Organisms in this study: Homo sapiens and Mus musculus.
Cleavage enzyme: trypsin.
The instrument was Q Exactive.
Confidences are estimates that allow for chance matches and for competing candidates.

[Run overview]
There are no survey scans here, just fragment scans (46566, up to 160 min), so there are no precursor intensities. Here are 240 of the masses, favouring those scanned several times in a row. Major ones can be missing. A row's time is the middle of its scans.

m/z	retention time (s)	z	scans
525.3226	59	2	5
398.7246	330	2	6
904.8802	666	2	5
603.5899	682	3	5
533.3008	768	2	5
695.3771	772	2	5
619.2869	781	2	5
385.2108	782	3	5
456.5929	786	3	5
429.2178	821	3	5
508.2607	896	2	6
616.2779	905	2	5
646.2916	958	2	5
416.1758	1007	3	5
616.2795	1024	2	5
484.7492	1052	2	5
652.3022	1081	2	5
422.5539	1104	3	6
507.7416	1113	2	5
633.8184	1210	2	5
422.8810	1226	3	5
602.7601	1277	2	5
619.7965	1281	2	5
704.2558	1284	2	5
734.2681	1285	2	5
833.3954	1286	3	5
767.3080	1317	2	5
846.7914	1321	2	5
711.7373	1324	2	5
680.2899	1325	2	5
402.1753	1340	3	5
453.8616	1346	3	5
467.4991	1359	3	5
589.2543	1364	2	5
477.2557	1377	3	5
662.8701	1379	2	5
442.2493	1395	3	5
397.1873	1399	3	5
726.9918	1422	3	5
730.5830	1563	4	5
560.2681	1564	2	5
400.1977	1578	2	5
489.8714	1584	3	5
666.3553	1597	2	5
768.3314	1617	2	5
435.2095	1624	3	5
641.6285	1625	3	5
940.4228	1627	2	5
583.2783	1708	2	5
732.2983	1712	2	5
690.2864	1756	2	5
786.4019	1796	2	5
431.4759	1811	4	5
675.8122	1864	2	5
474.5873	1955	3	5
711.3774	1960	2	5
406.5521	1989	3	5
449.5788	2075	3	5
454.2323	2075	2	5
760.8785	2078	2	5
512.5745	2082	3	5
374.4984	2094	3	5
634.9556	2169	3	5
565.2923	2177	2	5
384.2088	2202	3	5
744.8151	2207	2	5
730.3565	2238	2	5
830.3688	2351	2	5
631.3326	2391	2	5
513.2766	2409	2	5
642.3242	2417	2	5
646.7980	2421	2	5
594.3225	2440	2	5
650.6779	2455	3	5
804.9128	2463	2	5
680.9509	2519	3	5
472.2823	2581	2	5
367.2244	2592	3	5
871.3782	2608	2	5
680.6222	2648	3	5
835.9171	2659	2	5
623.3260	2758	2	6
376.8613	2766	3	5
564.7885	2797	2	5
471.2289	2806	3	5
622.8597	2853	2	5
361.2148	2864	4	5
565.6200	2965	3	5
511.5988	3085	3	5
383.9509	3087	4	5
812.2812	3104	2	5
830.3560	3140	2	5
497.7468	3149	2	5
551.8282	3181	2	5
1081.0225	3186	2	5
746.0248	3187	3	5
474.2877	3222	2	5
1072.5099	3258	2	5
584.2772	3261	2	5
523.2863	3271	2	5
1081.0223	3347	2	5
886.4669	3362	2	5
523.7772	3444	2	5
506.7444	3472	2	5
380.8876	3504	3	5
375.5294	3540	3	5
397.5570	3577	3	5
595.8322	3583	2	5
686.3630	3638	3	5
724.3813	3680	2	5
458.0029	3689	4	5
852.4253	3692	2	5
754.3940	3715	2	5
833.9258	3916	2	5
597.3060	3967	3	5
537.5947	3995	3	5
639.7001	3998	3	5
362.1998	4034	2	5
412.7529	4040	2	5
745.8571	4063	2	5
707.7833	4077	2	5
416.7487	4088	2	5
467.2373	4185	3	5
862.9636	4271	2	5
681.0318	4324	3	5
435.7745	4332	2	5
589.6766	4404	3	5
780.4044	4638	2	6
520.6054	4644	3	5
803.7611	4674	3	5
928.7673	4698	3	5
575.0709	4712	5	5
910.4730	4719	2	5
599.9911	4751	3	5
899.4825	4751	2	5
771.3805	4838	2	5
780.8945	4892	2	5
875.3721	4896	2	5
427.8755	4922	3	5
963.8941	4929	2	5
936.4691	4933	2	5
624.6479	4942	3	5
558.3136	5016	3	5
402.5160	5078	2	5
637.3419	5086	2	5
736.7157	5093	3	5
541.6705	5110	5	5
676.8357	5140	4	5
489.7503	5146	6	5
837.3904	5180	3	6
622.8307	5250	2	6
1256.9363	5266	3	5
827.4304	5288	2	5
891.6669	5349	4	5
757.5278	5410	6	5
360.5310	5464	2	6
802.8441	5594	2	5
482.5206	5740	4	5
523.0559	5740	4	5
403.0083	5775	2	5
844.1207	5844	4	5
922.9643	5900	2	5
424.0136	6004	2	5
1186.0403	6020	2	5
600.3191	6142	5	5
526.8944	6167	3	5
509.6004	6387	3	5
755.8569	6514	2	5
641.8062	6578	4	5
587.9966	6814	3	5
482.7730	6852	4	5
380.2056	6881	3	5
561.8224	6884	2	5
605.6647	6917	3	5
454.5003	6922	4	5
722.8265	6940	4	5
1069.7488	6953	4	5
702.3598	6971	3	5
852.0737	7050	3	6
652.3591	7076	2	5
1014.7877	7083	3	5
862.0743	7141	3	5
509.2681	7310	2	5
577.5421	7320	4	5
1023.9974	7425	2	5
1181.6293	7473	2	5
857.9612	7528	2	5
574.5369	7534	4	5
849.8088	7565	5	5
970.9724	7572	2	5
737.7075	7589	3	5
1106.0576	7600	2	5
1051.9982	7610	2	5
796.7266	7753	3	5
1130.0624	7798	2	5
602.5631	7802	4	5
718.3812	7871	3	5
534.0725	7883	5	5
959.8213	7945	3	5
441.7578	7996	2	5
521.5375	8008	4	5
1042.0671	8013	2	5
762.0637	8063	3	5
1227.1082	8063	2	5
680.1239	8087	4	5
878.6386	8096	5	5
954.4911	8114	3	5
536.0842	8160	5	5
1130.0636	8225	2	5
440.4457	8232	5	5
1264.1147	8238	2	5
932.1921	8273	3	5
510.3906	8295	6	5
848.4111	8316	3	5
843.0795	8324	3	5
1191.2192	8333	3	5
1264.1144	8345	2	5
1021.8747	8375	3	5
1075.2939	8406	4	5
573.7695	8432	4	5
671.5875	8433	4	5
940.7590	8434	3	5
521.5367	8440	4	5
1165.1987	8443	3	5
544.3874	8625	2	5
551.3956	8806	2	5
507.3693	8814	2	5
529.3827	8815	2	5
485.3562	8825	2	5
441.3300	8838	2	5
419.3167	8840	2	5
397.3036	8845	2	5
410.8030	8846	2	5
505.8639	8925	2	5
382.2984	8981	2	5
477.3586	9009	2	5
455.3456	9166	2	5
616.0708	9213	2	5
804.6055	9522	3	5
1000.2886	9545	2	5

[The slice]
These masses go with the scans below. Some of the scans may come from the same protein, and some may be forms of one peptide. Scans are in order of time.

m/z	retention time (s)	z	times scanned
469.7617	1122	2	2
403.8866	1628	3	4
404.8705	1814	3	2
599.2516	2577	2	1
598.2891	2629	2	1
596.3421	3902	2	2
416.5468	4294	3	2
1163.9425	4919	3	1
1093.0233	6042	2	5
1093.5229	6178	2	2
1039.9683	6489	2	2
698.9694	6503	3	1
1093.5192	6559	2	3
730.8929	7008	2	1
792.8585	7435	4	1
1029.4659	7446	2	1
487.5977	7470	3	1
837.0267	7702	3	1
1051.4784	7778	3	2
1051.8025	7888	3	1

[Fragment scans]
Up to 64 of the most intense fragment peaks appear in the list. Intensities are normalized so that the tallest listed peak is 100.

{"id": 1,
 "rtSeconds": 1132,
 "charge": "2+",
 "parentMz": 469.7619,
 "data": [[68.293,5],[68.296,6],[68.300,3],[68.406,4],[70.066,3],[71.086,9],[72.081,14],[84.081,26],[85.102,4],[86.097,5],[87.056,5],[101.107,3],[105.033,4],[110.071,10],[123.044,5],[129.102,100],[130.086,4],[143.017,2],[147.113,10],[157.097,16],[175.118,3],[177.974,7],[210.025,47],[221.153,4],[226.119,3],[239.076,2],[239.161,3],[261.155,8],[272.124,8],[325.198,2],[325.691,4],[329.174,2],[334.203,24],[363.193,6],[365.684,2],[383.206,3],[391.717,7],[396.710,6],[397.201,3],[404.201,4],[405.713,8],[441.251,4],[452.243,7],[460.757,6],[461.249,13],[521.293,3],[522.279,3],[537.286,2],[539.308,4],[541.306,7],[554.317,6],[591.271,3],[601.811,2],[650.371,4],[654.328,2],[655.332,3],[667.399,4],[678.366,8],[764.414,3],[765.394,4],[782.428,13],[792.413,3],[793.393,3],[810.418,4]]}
Identified fragments: y1 +K 147.113; y2 +N 261.155; y4 +RH 554.317; y5 +I 667.399; y5 2+ 334.203; y6 +D 782.428; y6 2+ 391.717; y7 2+ +V 441.251; b2 +GV 157.097; b3 +D 272.124; b5 +IR 541.306; b6 +H 678.366; b7 +N 792.413; b7 2+ 396.710; y1-NH3 130.086; y4-NH3 537.286; y5-NH3 650.371; y5-NH3 2+ 325.691; y6-H2O 764.414; y6-NH3 765.394; y6-NH3 2+ 383.206; a2 129.102; prec-H2O 2+ 460.757; prec-NH3 2+ 461.249; IRHN internal 521.293; DIRH internal 522.279; imm V 72.081; imm K-NH3 84.081; imm L/I 86.097; imm N 87.056; imm K 101.107; imm H 110.071
Top hit: GVDIRHNK
Certainty: confident

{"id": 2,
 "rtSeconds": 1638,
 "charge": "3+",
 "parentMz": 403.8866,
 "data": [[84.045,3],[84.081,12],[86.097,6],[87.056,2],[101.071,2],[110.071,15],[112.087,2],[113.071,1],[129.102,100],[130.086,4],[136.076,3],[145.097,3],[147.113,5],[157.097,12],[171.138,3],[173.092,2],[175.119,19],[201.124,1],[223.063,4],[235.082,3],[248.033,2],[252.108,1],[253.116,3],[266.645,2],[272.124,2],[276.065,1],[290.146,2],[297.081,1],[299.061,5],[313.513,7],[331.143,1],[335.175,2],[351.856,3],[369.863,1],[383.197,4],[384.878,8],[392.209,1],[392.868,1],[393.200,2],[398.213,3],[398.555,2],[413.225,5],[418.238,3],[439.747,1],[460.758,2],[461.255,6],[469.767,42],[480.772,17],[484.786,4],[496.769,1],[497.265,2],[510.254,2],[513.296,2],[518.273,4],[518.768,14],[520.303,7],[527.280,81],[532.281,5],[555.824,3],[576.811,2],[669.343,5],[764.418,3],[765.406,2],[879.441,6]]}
Compared with scan 1, the neutral mass is about 271.13 Da heavier. The peaks in common include that scan's b2 and b3. Shifted by that mass, divided by the ion's charge: scan 1's y1 to 418.238 (y3 here), y2 to 532.281 (y4 here), y5 2+ to 469.767 (y7 2+ here), y6 2+ to 527.280 (y8 2+ here), y7 2+ to 576.811 (y9 2+ here).
Identified fragments: y1 +R 175.119; y2 +D 290.146; y3 +K 418.238; y4 +N 532.281; y4 2+ 266.645; y5 +H 669.343; y5 2+ 335.175; y6 2+ +R 413.225; y7 2+ +I 469.767; y7 3+ 313.513; y8 2+ +D 527.280; y8 3+ 351.856; y9 2+ +V 576.811; y9 3+ 384.878; b2 +GV 157.097; b3 +D 272.124; b8 2+ 460.758; b9 2+ +D 518.273; y7-NH3 2+ 461.255; y8-NH3 2+ 518.768; a2 129.102; prec-NH3 3+ 398.213; HN internal 252.108; imm K-NH3 84.081; imm L/I 86.097; imm N 87.056; imm H 110.071; imm R-NH3 112.087
Top hit: GVDIRHNKDR
Certainty: confident

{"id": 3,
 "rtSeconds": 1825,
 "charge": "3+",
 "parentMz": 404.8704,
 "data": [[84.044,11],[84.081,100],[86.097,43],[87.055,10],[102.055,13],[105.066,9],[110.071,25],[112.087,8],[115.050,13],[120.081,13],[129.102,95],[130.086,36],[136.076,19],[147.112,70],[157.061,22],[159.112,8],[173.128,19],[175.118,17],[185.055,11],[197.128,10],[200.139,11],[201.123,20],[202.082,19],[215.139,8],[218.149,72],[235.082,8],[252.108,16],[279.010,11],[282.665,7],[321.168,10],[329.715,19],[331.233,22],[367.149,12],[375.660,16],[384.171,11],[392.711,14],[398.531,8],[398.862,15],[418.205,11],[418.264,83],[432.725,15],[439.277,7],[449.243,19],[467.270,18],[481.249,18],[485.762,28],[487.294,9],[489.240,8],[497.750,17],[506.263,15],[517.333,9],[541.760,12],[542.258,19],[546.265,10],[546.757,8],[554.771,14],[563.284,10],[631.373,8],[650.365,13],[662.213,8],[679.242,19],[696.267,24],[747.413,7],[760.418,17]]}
Identified fragments: y1 +K 147.112; y2 +A 218.149; y3 +L 331.233; y4 +S 418.264; y5 +V 517.333; y6 +N 631.373; y7 +E 760.418; y8 2+ +H 449.243; y9 2+ +N 506.263; y10 2+ +N 563.284; b2 +SN 202.082; b6 696.267; y1-H2O 129.102; y1-NH3 130.086; y2-H2O 200.139; y2-NH3 201.123; y9-NH3 2+ 497.750; y10-NH3 2+ 554.771; b2-NH3 185.055; b6-NH3 679.242; prec-H2O 3+ 398.862; NH internal 252.108; imm E-H2O 84.044; imm K-NH3 84.081; imm L/I 86.097; imm N 87.055; imm E 102.055; imm H 110.071
Top hit: SNNHENVSLAK
Certainty: confident

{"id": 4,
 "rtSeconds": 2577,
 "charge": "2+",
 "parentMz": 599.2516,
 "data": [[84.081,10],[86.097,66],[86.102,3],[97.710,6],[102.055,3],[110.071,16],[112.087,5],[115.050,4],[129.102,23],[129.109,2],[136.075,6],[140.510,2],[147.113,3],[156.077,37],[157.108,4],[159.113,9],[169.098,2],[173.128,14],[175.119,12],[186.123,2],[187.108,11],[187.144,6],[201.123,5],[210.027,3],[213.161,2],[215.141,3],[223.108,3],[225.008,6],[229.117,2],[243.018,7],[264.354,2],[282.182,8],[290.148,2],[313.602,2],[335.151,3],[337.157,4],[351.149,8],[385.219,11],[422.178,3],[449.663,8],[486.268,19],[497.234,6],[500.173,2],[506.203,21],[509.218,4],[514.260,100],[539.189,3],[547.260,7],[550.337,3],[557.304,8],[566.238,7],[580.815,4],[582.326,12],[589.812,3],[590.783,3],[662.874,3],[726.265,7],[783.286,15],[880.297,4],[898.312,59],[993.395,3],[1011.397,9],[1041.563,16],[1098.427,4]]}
Identified fragments: y1 +R 175.119; y2 +C[Carbamidomethyl] 335.151; y3 +S 422.178; y4 +S 509.218; y5 +G 566.238; y6 +C[Carbamidomethyl] 726.265; y7 +G 783.286; y8 +N[Deamidated] 898.312; y8 2+ 449.663; y9 +I 1011.397; y9 2+ 506.203; y10 +S 1098.427; b2 +VS 187.108; y1-H2O 157.108; y8-H2O 880.297; y9-H2O 993.395; b2-H2O 169.098; b3-H2O 282.182; a2 159.113; imm L/I 86.097; imm R-NH3 112.087
Top hit: VSIN[Deamidated]GC[Carbamidomethyl]GSSC[Carbamidomethyl]R
Certainty: confident

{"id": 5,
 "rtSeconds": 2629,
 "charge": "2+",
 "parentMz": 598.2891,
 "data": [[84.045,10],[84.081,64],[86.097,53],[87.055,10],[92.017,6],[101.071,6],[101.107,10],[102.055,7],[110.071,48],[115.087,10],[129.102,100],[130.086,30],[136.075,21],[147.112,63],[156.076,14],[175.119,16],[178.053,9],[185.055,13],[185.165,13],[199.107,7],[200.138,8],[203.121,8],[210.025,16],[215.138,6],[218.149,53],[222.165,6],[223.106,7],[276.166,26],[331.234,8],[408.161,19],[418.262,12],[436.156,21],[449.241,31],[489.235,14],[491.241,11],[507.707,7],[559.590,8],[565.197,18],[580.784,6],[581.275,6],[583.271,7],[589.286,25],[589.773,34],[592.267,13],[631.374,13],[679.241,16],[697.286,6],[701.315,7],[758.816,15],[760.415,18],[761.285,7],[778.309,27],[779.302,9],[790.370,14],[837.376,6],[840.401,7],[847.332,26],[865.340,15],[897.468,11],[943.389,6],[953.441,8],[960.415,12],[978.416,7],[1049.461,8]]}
Relative to scan 3, this peptide measures about 17.03 Da lighter. Recurring here: that scan's y1, y2, y3, y4, y6, y7 and y8 2+. Moved by the same mass: scan 3's b2 to 185.055, b6 to 679.241.
Identified fragments: y1 +K 147.112; y2 +A 218.149; y3 +L 331.234; y4 +S 418.262; y6 +NV 631.374; y7 +E 760.415; y8 +H 897.468; y8 2+ 449.241; b2 +SN[Ammonia-loss] 185.055; b4 +NH 436.156; b5 +E 565.197; b6 +N 679.241; b7 +V 778.309; b8 +S 865.340; b9 +L 978.416; b10 +A 1049.461; y1-H2O 129.102; y1-NH3 130.086; y2-H2O 200.138; b7-NH3 761.285; b8-H2O 847.332; b9-H2O 960.415; a4 408.161; prec-H2O 2+ 589.286; prec-NH3 2+ 589.773; imm E-H2O 84.045; imm K-NH3 84.081; imm L/I 86.097; imm N 87.055; imm K 101.107; imm E 102.055; imm H 110.071
Top hit: SN[Ammonia-loss]NHENVSLAK
Certainty: possible
Next best: SNN[Ammonia-loss]HENVSLAK, unlikely
Positional isomers that this scan does not fully resolve.

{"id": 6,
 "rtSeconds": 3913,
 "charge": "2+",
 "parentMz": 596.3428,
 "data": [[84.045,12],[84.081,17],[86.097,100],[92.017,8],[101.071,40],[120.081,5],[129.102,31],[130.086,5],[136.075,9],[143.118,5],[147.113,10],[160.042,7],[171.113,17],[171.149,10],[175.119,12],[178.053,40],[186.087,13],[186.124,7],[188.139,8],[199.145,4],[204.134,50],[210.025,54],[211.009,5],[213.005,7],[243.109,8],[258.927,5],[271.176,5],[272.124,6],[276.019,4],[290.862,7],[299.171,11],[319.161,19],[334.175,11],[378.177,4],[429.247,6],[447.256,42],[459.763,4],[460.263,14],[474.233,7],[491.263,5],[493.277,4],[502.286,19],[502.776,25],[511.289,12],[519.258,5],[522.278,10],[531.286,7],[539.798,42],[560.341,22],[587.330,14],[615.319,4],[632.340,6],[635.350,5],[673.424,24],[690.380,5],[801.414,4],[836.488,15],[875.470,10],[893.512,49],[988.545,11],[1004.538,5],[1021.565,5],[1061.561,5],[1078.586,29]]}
Identified fragments: y1 +K 147.113; y2 +G 204.134; y3 +D 319.161; y4 +K 447.256; y5 +I 560.341; y6 +L 673.424; y7 +Y 836.488; y8 +G 893.512; y9 +Q 1021.565; y9 2+ 511.289; y10 +G 1078.586; y10 2+ 539.798; b2 +IG 171.113; b3 +Q 299.171; b5 +GY 519.258; b6 +L 632.340; b9 +IKD 988.545; y1-H2O 129.102; y1-NH3 130.086; y2-H2O 186.124; y4-H2O 429.247; y9-NH3 1004.538; y9-H2O 2+ 502.286; y9-NH3 2+ 502.776; y10-NH3 1061.561; y10-NH3 2+ 531.286; b6-NH3 615.319; a2 143.118; a3 271.176; a5 491.263; prec-H2O 2+ 587.330; GQ internal 186.087; GQG internal 243.109; GYL internal 334.175; imm Q-NH3 84.045; imm K-NH3 84.081; imm L/I 86.097; imm Q 101.071; imm Y 136.075
Top hit: IGQGYLIKDGK
Certainty: confident

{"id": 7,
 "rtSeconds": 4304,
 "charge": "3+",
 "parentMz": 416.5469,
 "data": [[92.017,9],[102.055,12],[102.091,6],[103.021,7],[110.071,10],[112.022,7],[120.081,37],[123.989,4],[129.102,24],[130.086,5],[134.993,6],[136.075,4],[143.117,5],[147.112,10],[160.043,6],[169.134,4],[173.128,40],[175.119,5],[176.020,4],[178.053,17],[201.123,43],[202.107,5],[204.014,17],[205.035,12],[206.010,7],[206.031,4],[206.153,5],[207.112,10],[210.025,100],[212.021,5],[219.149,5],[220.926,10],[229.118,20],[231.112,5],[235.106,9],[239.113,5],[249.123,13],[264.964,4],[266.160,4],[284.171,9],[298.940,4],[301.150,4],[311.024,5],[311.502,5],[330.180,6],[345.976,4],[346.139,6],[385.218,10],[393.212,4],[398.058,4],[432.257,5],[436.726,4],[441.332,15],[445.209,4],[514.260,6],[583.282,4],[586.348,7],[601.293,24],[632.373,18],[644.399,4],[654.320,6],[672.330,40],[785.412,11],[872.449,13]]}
Identified fragments: y1 +K 147.112; y2 +H 284.171; y3 +T 385.218; y4 +E 514.260; y5 +S 601.293; y5 2+ 301.150; y6 +A 672.330; y7 +I 785.412; y7 2+ 393.212; y8 +S 872.449; y8 2+ 436.726; b2 +VE 229.118; y1-H2O 129.102; y1-NH3 130.086; y2-H2O 266.160; y4-NH3 2+ 249.123; y5-H2O 583.282; y6-H2O 654.320; b4-H2O 445.209; a2 201.123; imm E 102.055; imm H 110.071; imm F 120.081
Top hit: VEFSIASETHK
Certainty: confident

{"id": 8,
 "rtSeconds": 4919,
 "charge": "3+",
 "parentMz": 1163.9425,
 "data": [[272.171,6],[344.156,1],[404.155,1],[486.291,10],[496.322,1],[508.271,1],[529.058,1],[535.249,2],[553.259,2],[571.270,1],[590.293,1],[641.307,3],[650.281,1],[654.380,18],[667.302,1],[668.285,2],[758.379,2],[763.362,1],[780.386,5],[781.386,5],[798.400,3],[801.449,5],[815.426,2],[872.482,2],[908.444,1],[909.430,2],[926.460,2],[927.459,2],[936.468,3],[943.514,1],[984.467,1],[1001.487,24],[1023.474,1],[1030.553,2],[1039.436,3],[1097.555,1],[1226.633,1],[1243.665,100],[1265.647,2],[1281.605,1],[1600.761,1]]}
Identified fragments: none made
Top hit: unassigned

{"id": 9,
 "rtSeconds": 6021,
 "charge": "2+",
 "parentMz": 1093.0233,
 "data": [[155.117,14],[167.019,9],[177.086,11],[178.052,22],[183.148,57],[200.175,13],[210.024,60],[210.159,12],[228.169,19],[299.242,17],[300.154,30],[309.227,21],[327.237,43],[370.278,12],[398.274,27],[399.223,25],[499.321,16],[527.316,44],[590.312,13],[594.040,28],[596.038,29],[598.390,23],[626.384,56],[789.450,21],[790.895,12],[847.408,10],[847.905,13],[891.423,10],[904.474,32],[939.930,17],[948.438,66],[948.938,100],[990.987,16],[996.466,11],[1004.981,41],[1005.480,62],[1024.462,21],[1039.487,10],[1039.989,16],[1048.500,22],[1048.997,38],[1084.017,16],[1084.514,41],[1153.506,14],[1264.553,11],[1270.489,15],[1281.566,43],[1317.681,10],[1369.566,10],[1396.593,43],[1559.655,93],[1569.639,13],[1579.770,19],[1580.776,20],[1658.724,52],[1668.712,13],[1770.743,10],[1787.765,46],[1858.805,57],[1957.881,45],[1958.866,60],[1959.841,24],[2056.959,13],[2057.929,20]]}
Identified fragments: y2 +SA 177.086; y9 1024.462; y10 +E 1153.506; y11 +Q 1281.566; y12 +D 1396.593; y13 +Y 1559.655; y14 +V 1658.724; y15 +E 1787.765; y16 +A 1858.805; y17 +V 1957.881; b2 +KV 228.169; b3 +V 327.237; b4 +A 398.274; b5 +E 527.316; b6 +V 626.384; b7 +Y 789.450; b8 +D 904.474; b11 +QER 1317.681; b13 +FD 1579.770; b14 2+ +N 847.408; b16 2+ +SD 948.438; b17 2+ +L 1004.981; b18 2+ +S 1048.500; y15-NH3 1770.743; b2-H2O 210.159; b3-H2O 309.227; b16-NH3 2+ 939.930; b17-NH3 2+ 996.466; b18-H2O 2+ 1039.487; b18-NH3 2+ 1039.989; a2 200.175; a3 299.242; a4 370.278; a5 499.321; a6 598.390; prec-H2O 2+ 1084.017; prec-NH3 2+ 1084.514; VAE internal 300.154; VVAE internal 399.223; b14 2+ isotope 847.905; b16 2+ isotope 948.938; b17 2+ isotope 1005.480; b18 2+ isotope 1048.997; b13 isotope 1580.776
Top hit: KVVAEVYDQERFDNSDLSA
Certainty: confident

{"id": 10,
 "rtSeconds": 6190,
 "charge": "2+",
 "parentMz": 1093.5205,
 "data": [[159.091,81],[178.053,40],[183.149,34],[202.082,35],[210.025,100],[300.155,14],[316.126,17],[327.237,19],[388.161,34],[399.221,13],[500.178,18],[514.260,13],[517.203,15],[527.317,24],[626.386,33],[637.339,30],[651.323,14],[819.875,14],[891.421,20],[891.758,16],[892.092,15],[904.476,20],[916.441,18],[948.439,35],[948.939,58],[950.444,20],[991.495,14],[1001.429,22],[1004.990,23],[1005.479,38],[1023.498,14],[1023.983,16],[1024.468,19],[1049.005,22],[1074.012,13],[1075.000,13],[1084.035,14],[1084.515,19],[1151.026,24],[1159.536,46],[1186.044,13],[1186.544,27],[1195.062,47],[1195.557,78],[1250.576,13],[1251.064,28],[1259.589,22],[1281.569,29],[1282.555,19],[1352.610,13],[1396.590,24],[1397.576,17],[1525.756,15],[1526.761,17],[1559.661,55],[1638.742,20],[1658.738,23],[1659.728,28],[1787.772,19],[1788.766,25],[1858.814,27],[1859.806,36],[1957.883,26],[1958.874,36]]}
Identified fragments: y9 1024.468; y11 +Q[Deamidated]E 1282.555; y12 +D 1397.576; y14 +VY 1659.728; y15 +E 1788.766; y16 +A 1859.806; y17 +V 1958.874; b3 +KVV 327.237; b5 +AE 527.317; b6 +V 626.386; b8 +YD 904.476; b15 2+ 891.421; b16 2+ +D 948.939; b17 2+ +L 1005.479; b18 2+ +S 1049.005; b11-NH3 2+ 651.323; prec-H2O 2+ 1084.515; VAE internal 300.155; VVAE internal 399.221
Top hit: KVVAEVYDQ[Deamidated]ERFDNSDLSA
Certainty: possible
Next best: KVVAEVYDQERFDNSDLSA via the M+1 peak, unlikely; KVVAEVYDQERFDN[Deamidated]SDLSA, unlikely

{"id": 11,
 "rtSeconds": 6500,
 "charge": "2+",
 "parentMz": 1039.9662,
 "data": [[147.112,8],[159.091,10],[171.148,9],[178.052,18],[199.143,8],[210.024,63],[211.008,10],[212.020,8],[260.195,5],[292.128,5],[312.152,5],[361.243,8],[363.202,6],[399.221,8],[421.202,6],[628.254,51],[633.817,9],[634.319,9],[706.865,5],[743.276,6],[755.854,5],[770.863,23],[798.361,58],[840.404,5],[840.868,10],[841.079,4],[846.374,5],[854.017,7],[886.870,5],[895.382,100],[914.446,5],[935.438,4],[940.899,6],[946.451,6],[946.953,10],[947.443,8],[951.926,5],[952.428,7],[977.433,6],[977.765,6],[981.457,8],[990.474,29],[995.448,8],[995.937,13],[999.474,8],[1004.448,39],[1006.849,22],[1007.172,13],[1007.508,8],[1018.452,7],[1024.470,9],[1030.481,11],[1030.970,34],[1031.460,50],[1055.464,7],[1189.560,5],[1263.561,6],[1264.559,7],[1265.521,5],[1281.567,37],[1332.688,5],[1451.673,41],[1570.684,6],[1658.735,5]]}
Identified fragments: none made
Top hit: not identified

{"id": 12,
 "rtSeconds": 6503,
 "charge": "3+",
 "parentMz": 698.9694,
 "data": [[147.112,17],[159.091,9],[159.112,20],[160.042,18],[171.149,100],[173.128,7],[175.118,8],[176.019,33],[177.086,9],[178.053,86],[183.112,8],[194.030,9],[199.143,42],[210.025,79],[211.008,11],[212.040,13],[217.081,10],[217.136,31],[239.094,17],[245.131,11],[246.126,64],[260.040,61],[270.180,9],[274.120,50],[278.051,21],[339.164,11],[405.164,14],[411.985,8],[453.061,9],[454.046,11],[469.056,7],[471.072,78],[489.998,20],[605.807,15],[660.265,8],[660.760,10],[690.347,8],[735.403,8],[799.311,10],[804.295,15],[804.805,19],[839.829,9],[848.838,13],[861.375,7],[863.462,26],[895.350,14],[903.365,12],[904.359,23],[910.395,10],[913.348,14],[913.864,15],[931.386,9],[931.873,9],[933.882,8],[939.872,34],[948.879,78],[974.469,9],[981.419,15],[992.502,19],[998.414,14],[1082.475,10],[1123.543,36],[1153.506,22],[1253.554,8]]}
Identified fragments: y2 +SA 177.086; y11 2+ 660.265; y13 2+ +YD 799.311; y14 2+ +V 848.838; y16 2+ +AE 948.879; y17 2+ +V 998.414; b2 +VV 199.143; b3 +A 270.180; b15 2+ 903.365; y14-H2O 2+ 839.829; y15-H2O 2+ 904.359; y16-H2O 2+ 939.872; a2 171.149
Top hit: VVAEVYDQERFDNSDLSA with a calcium ion in place of two protons (+37.947 Da); the site is not settled
Certainty: possible

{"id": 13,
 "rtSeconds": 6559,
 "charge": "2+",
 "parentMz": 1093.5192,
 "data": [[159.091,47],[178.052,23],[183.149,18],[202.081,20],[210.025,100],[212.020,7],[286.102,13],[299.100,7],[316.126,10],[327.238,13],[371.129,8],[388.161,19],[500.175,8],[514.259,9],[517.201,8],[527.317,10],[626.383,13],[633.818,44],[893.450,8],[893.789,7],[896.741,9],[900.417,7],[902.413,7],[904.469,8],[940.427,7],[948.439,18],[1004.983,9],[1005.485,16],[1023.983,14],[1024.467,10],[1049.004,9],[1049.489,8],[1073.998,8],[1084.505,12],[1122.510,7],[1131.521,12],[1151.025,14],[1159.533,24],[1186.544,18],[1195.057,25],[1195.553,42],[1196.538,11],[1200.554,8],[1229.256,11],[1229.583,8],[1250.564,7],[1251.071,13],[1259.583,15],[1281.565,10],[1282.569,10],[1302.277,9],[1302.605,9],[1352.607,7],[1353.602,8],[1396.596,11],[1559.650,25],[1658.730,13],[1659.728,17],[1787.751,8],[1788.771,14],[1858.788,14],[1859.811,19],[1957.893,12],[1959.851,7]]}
Identified fragments: y9 1024.467; y11 +Q[Deamidated]E 1282.569; y14 +VYD 1659.728; y15 +E 1788.771; y16 +A 1859.811; b3 +KVV 327.238; b5 +AE 527.317; b6 +V 626.383; b17 2+ 1005.485; b18 2+ +S 1049.004; b16-NH3 2+ 940.427; prec-H2O 2+ 1084.505
Top hit: KVVAEVYDQ[Deamidated]ERFDNSDLSA
Certainty: possible
Next best: KVVAEVYDQERFDN[Deamidated]SDLSA, unlikely
Positional isomers that this scan does not fully resolve.

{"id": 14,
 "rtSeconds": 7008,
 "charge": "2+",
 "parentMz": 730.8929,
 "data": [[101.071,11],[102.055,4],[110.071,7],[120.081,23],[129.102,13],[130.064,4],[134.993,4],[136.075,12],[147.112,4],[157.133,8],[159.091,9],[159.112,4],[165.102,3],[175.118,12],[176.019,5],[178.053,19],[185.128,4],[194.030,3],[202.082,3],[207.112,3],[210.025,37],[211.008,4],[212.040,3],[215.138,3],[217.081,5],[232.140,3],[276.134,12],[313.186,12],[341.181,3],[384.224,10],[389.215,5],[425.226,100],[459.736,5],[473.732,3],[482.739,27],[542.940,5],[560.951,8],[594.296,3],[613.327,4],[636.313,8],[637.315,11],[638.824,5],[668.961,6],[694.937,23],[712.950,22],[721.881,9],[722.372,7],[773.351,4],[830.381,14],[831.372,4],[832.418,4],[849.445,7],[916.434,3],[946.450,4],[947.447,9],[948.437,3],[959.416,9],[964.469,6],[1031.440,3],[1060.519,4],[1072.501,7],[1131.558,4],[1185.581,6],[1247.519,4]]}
Identified fragments: y1 +R 175.118; y2 +G 232.140; y7 849.445; y7 2+ 425.226; y8 +N[Deamidated] 964.469; y8 2+ 482.739; y11 2+ +QAL 638.824; b2 +AI 185.128; b3 +Q 313.186; b4 +A 384.224; y7-NH3 832.418; y8-NH3 947.447; y10-NH3 1131.558; a2 157.133; prec-H2O 2+ 721.881; prec-NH3 2+ 722.372; FAG internal 276.134; imm Q 101.071; imm F 120.081; imm W 159.091
Top hit: AIQALN[Deamidated]GRWFAGR
Certainty: confident

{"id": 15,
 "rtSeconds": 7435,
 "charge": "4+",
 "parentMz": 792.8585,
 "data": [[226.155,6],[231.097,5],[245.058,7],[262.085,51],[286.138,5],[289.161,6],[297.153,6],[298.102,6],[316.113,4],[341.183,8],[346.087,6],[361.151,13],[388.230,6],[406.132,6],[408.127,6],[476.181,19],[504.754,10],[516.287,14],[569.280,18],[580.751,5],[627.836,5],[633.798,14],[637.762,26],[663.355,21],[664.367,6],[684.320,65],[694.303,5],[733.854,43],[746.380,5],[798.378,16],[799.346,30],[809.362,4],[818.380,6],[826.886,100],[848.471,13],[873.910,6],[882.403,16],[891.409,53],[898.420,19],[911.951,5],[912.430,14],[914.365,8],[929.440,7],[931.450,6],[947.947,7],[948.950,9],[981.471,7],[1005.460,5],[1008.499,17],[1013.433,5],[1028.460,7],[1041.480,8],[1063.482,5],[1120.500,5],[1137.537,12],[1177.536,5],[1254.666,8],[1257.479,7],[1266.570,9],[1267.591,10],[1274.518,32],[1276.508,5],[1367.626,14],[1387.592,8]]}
Identified fragments: y2 +NR 289.161; y3 +V 388.230; y5 +GA 516.287; y6 +F 663.355; y8 +GK 848.471; y9 +C[Carbamidomethyl] 1008.499; y9 2+ 504.754; y10 +E 1137.537; y10 2+ 569.280; y11 +E 1266.570; y11 2+ 633.798; y12 +T 1367.626; y12 2+ 684.320; y13 2+ +V 733.854; y14 2+ +E 798.378; y15 2+ +G 826.886; y16 2+ +E 891.409; y17 2+ +L 947.947; y18 2+ +D 1005.460; y20 2+ +DD 1120.500; y24 3+ 898.420; b2 +NM[Oxidation] 262.085; b3 +V 361.151; b4 +D 476.181; b8 929.440; b11 +DDD 1274.518; b11 2+ 637.762; b12 +L 1387.592; b12 2+ 694.303; y15-NH3 2+ 818.380; y16-H2O 2+ 882.403; b2-NH3 245.058; b3-CH4SO 297.153; b11-NH3 1257.479; PK internal 226.155; TE internal 231.097; GEV internal 286.138; EGE-H2O internal 298.102; EGE internal 316.113; DPK internal 341.183; DDD internal 346.087
Top hit: NM[Oxidation]VDPKDIDDDLEGEVTEEC[Carbamidomethyl]GKFGAVNR
Certainty: confident

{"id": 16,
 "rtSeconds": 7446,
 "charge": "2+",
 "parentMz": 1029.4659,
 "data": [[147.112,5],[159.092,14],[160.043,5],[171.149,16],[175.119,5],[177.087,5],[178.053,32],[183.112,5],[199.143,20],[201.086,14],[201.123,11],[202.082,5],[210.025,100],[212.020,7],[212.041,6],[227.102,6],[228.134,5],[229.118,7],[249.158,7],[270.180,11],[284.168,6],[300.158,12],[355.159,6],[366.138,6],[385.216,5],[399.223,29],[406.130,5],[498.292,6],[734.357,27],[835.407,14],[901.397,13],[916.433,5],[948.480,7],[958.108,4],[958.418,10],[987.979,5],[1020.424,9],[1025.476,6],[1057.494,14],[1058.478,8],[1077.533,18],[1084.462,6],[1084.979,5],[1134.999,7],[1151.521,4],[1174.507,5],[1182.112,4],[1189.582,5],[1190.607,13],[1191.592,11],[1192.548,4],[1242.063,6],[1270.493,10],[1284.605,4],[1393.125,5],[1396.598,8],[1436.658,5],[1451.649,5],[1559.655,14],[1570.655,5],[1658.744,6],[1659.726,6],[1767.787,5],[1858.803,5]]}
Identified fragments: y2 +SA 177.087; y12 1396.598; y13 +Y 1559.655; y16 +AEV 1858.803; b2 +VV 199.143; b3 +A 270.180; b4 +E 399.223; b5 +V 498.292; b10 1189.582; b15 1767.787; a2 171.149
Top hit: VVAEVYDQERFDNSDLSA via the M+1 peak
Certainty: possible

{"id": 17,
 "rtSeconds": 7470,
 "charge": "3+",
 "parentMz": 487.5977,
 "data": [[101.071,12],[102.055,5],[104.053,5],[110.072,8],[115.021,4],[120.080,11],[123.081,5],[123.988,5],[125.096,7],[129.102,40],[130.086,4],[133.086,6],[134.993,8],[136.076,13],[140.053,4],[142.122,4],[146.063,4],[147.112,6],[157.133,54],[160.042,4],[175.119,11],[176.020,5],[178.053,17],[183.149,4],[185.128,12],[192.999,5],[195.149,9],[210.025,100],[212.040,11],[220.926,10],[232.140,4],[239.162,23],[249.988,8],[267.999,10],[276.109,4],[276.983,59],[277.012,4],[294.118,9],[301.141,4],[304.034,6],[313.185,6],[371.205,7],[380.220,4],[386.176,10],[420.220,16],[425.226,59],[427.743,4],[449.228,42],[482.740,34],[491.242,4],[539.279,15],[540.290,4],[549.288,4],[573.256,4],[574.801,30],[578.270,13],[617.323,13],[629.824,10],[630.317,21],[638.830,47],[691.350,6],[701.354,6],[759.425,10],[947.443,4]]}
Same neutral mass as scan 14, in a different charge state, but 8 min later. Recurring here: that scan's b2, b3, y1, y2, y7 2+, y8 2+ and y11 2+.
Identified fragments: y1 +R 175.119; y2 +G 232.140; y7 2+ 425.226; y8 2+ +N[Deamidated] 482.740; y9 2+ +L 539.279; y10 2+ +A 574.801; y11 2+ +Q 638.830; b2 +AI 185.128; b3 +Q 313.185; y8-NH3 947.443; y11-NH3 2+ 630.317; a2 157.133; imm Q 101.071; imm F 120.080
Top hit: AIQALN[Deamidated]GRWFAGR
Certainty: confident

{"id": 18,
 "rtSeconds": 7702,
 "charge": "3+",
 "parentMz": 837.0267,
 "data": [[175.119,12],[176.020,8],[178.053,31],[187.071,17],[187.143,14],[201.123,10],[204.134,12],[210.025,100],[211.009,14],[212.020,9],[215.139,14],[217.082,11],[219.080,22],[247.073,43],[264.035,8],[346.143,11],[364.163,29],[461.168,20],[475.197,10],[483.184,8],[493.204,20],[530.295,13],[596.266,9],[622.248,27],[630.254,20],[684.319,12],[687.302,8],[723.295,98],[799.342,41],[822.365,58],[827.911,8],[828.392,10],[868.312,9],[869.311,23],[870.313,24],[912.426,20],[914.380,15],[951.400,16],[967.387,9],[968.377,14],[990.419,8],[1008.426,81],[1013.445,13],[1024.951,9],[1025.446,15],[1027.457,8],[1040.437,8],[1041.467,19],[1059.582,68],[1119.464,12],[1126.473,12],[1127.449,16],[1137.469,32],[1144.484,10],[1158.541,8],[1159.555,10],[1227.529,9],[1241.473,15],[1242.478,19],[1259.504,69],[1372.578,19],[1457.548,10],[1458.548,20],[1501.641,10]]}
Identified fragments: y2 +GK 204.134; y3 +C[Carbamidomethyl] 364.163; y4 +E 493.204; y5 +E 622.248; y6 +T 723.295; y7 +V 822.365; y8 +E 951.400; y9 +G 1008.426; y10 +E 1137.469; y18 2+ 1024.951; b2 +N[Deamidated]M 247.073; b3 +V 346.143; b4 +D 461.168; b10 1144.484; b11 +D 1259.504; b11 2+ 630.254; b12 +L 1372.578; b13 +E 1501.641; y4-H2O 475.197; y9-H2O 990.419; y10-H2O 1119.464; b10-H2O 1126.473; b10-NH3 1127.449; b11-NH3 1242.478; a2 219.080; EG internal 187.071; VT internal 201.123; PKDIDD internal 684.319; y18 2+ isotope 1025.446
Top hit: N[Deamidated]MVDPKDIDDDLEGEVTEEC[Carbamidomethyl]GK
Certainty: confident

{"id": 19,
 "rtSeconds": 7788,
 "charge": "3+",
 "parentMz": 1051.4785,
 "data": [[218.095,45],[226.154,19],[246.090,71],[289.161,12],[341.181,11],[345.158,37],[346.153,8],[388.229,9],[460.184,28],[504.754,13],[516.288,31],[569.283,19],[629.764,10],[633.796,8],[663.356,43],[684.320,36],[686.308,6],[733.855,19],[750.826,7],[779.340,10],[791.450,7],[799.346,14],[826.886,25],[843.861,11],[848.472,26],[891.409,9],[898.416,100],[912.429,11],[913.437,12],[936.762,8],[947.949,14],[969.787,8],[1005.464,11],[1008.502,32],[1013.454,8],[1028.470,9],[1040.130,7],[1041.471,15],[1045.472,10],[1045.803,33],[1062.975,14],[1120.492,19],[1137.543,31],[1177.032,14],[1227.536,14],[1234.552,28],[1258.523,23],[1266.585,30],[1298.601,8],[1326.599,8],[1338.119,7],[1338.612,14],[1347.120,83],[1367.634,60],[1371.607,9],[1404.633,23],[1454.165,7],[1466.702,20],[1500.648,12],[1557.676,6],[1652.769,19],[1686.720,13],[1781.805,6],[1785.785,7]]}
Relative to scan 15, this peptide measures about 15.99 Da lighter. Recurring here: that scan's y12, y12 2+, y13 2+, y15 2+, y16 2+, y17 2+, y18 2+ and y20 2+. Shifted by that mass: scan 15's b2 to 246.090, b3 to 345.158, b4 to 460.184, b8 to 913.437, b11 to 1258.523.
Identified fragments: y2 +NR 289.161; y3 +V 388.229; y5 +GA 516.288; y6 +F 663.356; y7 +K 791.450; y8 +G 848.472; y9 +C[Carbamidomethyl] 1008.502; y9 2+ 504.754; y10 +E 1137.543; y11 +E 1266.585; y11 2+ 633.796; y12 +T 1367.634; y12 2+ 684.320; y13 +V 1466.702; y13 2+ 733.855; y15 +GE 1652.769; y15 2+ 826.886; y16 +E 1781.805; y16 2+ 891.409; y17 2+ +L 947.949; y18 2+ +D 1005.464; y19 2+ +D 1062.975; y20 2+ +D 1120.492; y21 2+ +I 1177.032; y22 2+ +D 1234.552; y23 2+ +K 1298.601; y24 2+ +P 1347.120; y25 2+ +D 1404.633; y25 3+ 936.762; y26 2+ +V 1454.165; y27 3+ +M 1013.454; b2 +NM 246.090; b3 +V 345.158; b4 +D 460.184; b8 913.437; b9 +D 1028.470; b11 +DD 1258.523; b11 2+ 629.764; b12 +L 1371.607; b12 2+ 686.308; b13 +E 1500.648; b13 2+ 750.826; b14 +G 1557.676; b14 2+ 779.340; b15 +E 1686.720; b15 2+ 843.861; b16 +V 1785.785; y24-H2O 2+ 1338.119; y24-NH3 2+ 1338.612; a2 218.095; prec-H2O 3+ 1045.472; prec-NH3 3+ 1045.803; PK internal 226.154; DPK internal 341.181; C[Carbamidomethyl]GK internal 346.153
Top hit: NMVDPKDIDDDLEGEVTEEC[Carbamidomethyl]GKFGAVNR
Certainty: confident

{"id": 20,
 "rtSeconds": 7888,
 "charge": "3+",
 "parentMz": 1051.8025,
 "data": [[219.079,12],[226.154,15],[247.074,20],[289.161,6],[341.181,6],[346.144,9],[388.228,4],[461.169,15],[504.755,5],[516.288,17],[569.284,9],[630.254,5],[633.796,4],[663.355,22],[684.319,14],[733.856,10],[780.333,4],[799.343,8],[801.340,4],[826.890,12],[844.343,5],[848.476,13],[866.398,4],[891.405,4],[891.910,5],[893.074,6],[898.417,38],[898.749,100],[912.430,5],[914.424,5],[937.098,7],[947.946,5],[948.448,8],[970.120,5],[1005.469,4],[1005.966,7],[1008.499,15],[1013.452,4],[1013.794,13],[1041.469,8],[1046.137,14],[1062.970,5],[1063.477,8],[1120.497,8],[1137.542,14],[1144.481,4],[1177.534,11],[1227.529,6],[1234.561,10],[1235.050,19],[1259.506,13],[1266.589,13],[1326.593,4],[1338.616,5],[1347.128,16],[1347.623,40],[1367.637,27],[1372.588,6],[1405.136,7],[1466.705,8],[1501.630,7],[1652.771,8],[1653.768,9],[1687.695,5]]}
Relative to scan 19, this peptide measures about 0.97 Da heavier. Recurring here: that scan's y16 2+, y17 2+, y18 2+, y19 2+, y20 2+, y22 2+, y24 2+ and y27 3+. Shifted by that mass, divided by the ion's charge: that scan's b8 to 914.424, b11 to 1259.506, b11 2+ to 630.254, b12 to 1372.588, b13 to 1501.630.
Identified fragments: y2 +NR 289.161; y3 +V 388.228; y5 +GA 516.288; y6 +F 663.355; y8 +GK 848.476; y9 +C[Carbamidomethyl] 1008.499; y9 2+ 504.755; y10 +E 1137.542; y10 2+ 569.284; y11 +E 1266.589; y11 2+ 633.796; y12 +T 1367.637; y12 2+ 684.319; y13 +V 1466.705; y13 2+ 733.856; y15 +GE 1652.771; y15 2+ 826.890; y16 2+ +E 891.405; y17 2+ +L 947.946; y18 2+ +D 1005.469; y19 2+ +D 1062.970; y20 2+ +D 1120.497; y22 2+ +DI 1234.561; y24 2+ +PK 1347.128; y27 3+ +MVD 1013.452; b2 +N[Deamidated]M 247.074; b3 +V 346.144; b4 +D 461.169; b7 +PKD 801.340; b8 +I 914.424; b10 +DD 1144.481; b11 +D 1259.506; b11 2+ 630.254; b12 +L 1372.588; b13 +E 1501.630; b15 +GE 1687.695; b15 2+ 844.343; y24-NH3 2+ 1338.616; a2 219.079; prec-NH3 3+ 1046.137; PK internal 226.154; DPK internal 341.181; y16 2+ isotope 891.910; y17 2+ isotope 948.448; y18 2+ isotope 1005.966; y27 3+ isotope 1013.794; y19 2+ isotope 1063.477; y24 2+ isotope 1347.623; y15 isotope 1653.768
Top hit: N[Deamidated]MVDPKDIDDDLEGEVTEEC[Carbamidomethyl]GKFGAVNR
Certainty: confident

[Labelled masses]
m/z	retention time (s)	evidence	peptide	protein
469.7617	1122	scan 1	GVDIRHNK	RPL18
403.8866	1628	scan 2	GVDIRHNKDR	RPL18
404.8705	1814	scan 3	SNNHENVSLAK	YTHDC1
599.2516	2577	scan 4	VSIN[Deamidated]GC[Carbamidomethyl]GSSC[Carbamidomethyl]R	KRT75 of Homo sapiens (or a close relative), a contaminant
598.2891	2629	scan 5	SN[Ammonia-loss]NHENVSLAK (uncertain)	YTHDC1, if the peptide is right
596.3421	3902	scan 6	IGQGYLIKDGK	RPL3
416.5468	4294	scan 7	VEFSIASETHK	PUF60
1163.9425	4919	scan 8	no label	-
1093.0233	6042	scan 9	KVVAEVYDQERFDNSDLSA	PUF60
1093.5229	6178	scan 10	KVVAEVYDQ[Deamidated]ERFDNSDLSA (modification uncertain)	PUF60
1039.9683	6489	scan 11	no label	-
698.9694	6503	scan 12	VVAEVYDQERFDNSDLSA, carrying a calcium ion in place of two protons (+37.947 Da) at an undetermined site (only a guess)	PUF60, if the peptide is right
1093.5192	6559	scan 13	KVVAEVYDQ[Deamidated]ERFDNSDLSA (only a guess)	PUF60, if the peptide is right
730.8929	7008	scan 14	AIQALN[Deamidated]GRWFAGR	PUF60
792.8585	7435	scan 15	NM[Oxidation]VDPKDIDDDLEGEVTEEC[Carbamidomethyl]GKFGAVNR	PUF60
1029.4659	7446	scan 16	VVAEVYDQERFDNSDLSA via the M+1 peak (uncertain)	PUF60, if the peptide is right
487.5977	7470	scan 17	AIQALN[Deamidated]GRWFAGR	PUF60
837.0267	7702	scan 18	N[Deamidated]MVDPKDIDDDLEGEVTEEC[Carbamidomethyl]GK	PUF60
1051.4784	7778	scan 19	NMVDPKDIDDDLEGEVTEEC[Carbamidomethyl]GKFGAVNR	PUF60
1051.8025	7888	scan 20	N[Deamidated]MVDPKDIDDDLEGEVTEEC[Carbamidomethyl]GKFGAVNR	PUF60

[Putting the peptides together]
- Scans 1 and 2: 2 peptides of Large ribosomal subunit protein eL18 (RPL18, Q07020, Homo sapiens). These scans cover residues 2-11 of its 188 residues.
- Scans 7, 9, 10, 14, 15, 17, 18, 19 and 20: 5 peptides of Poly(U)-binding-splicing factor PUF60 (PUF60, Q9UHX1, Homo sapiens). These scans cover residues 468-495 and 517-559 of its 559 residues. Scans 12, 13 and 16 may belong here too.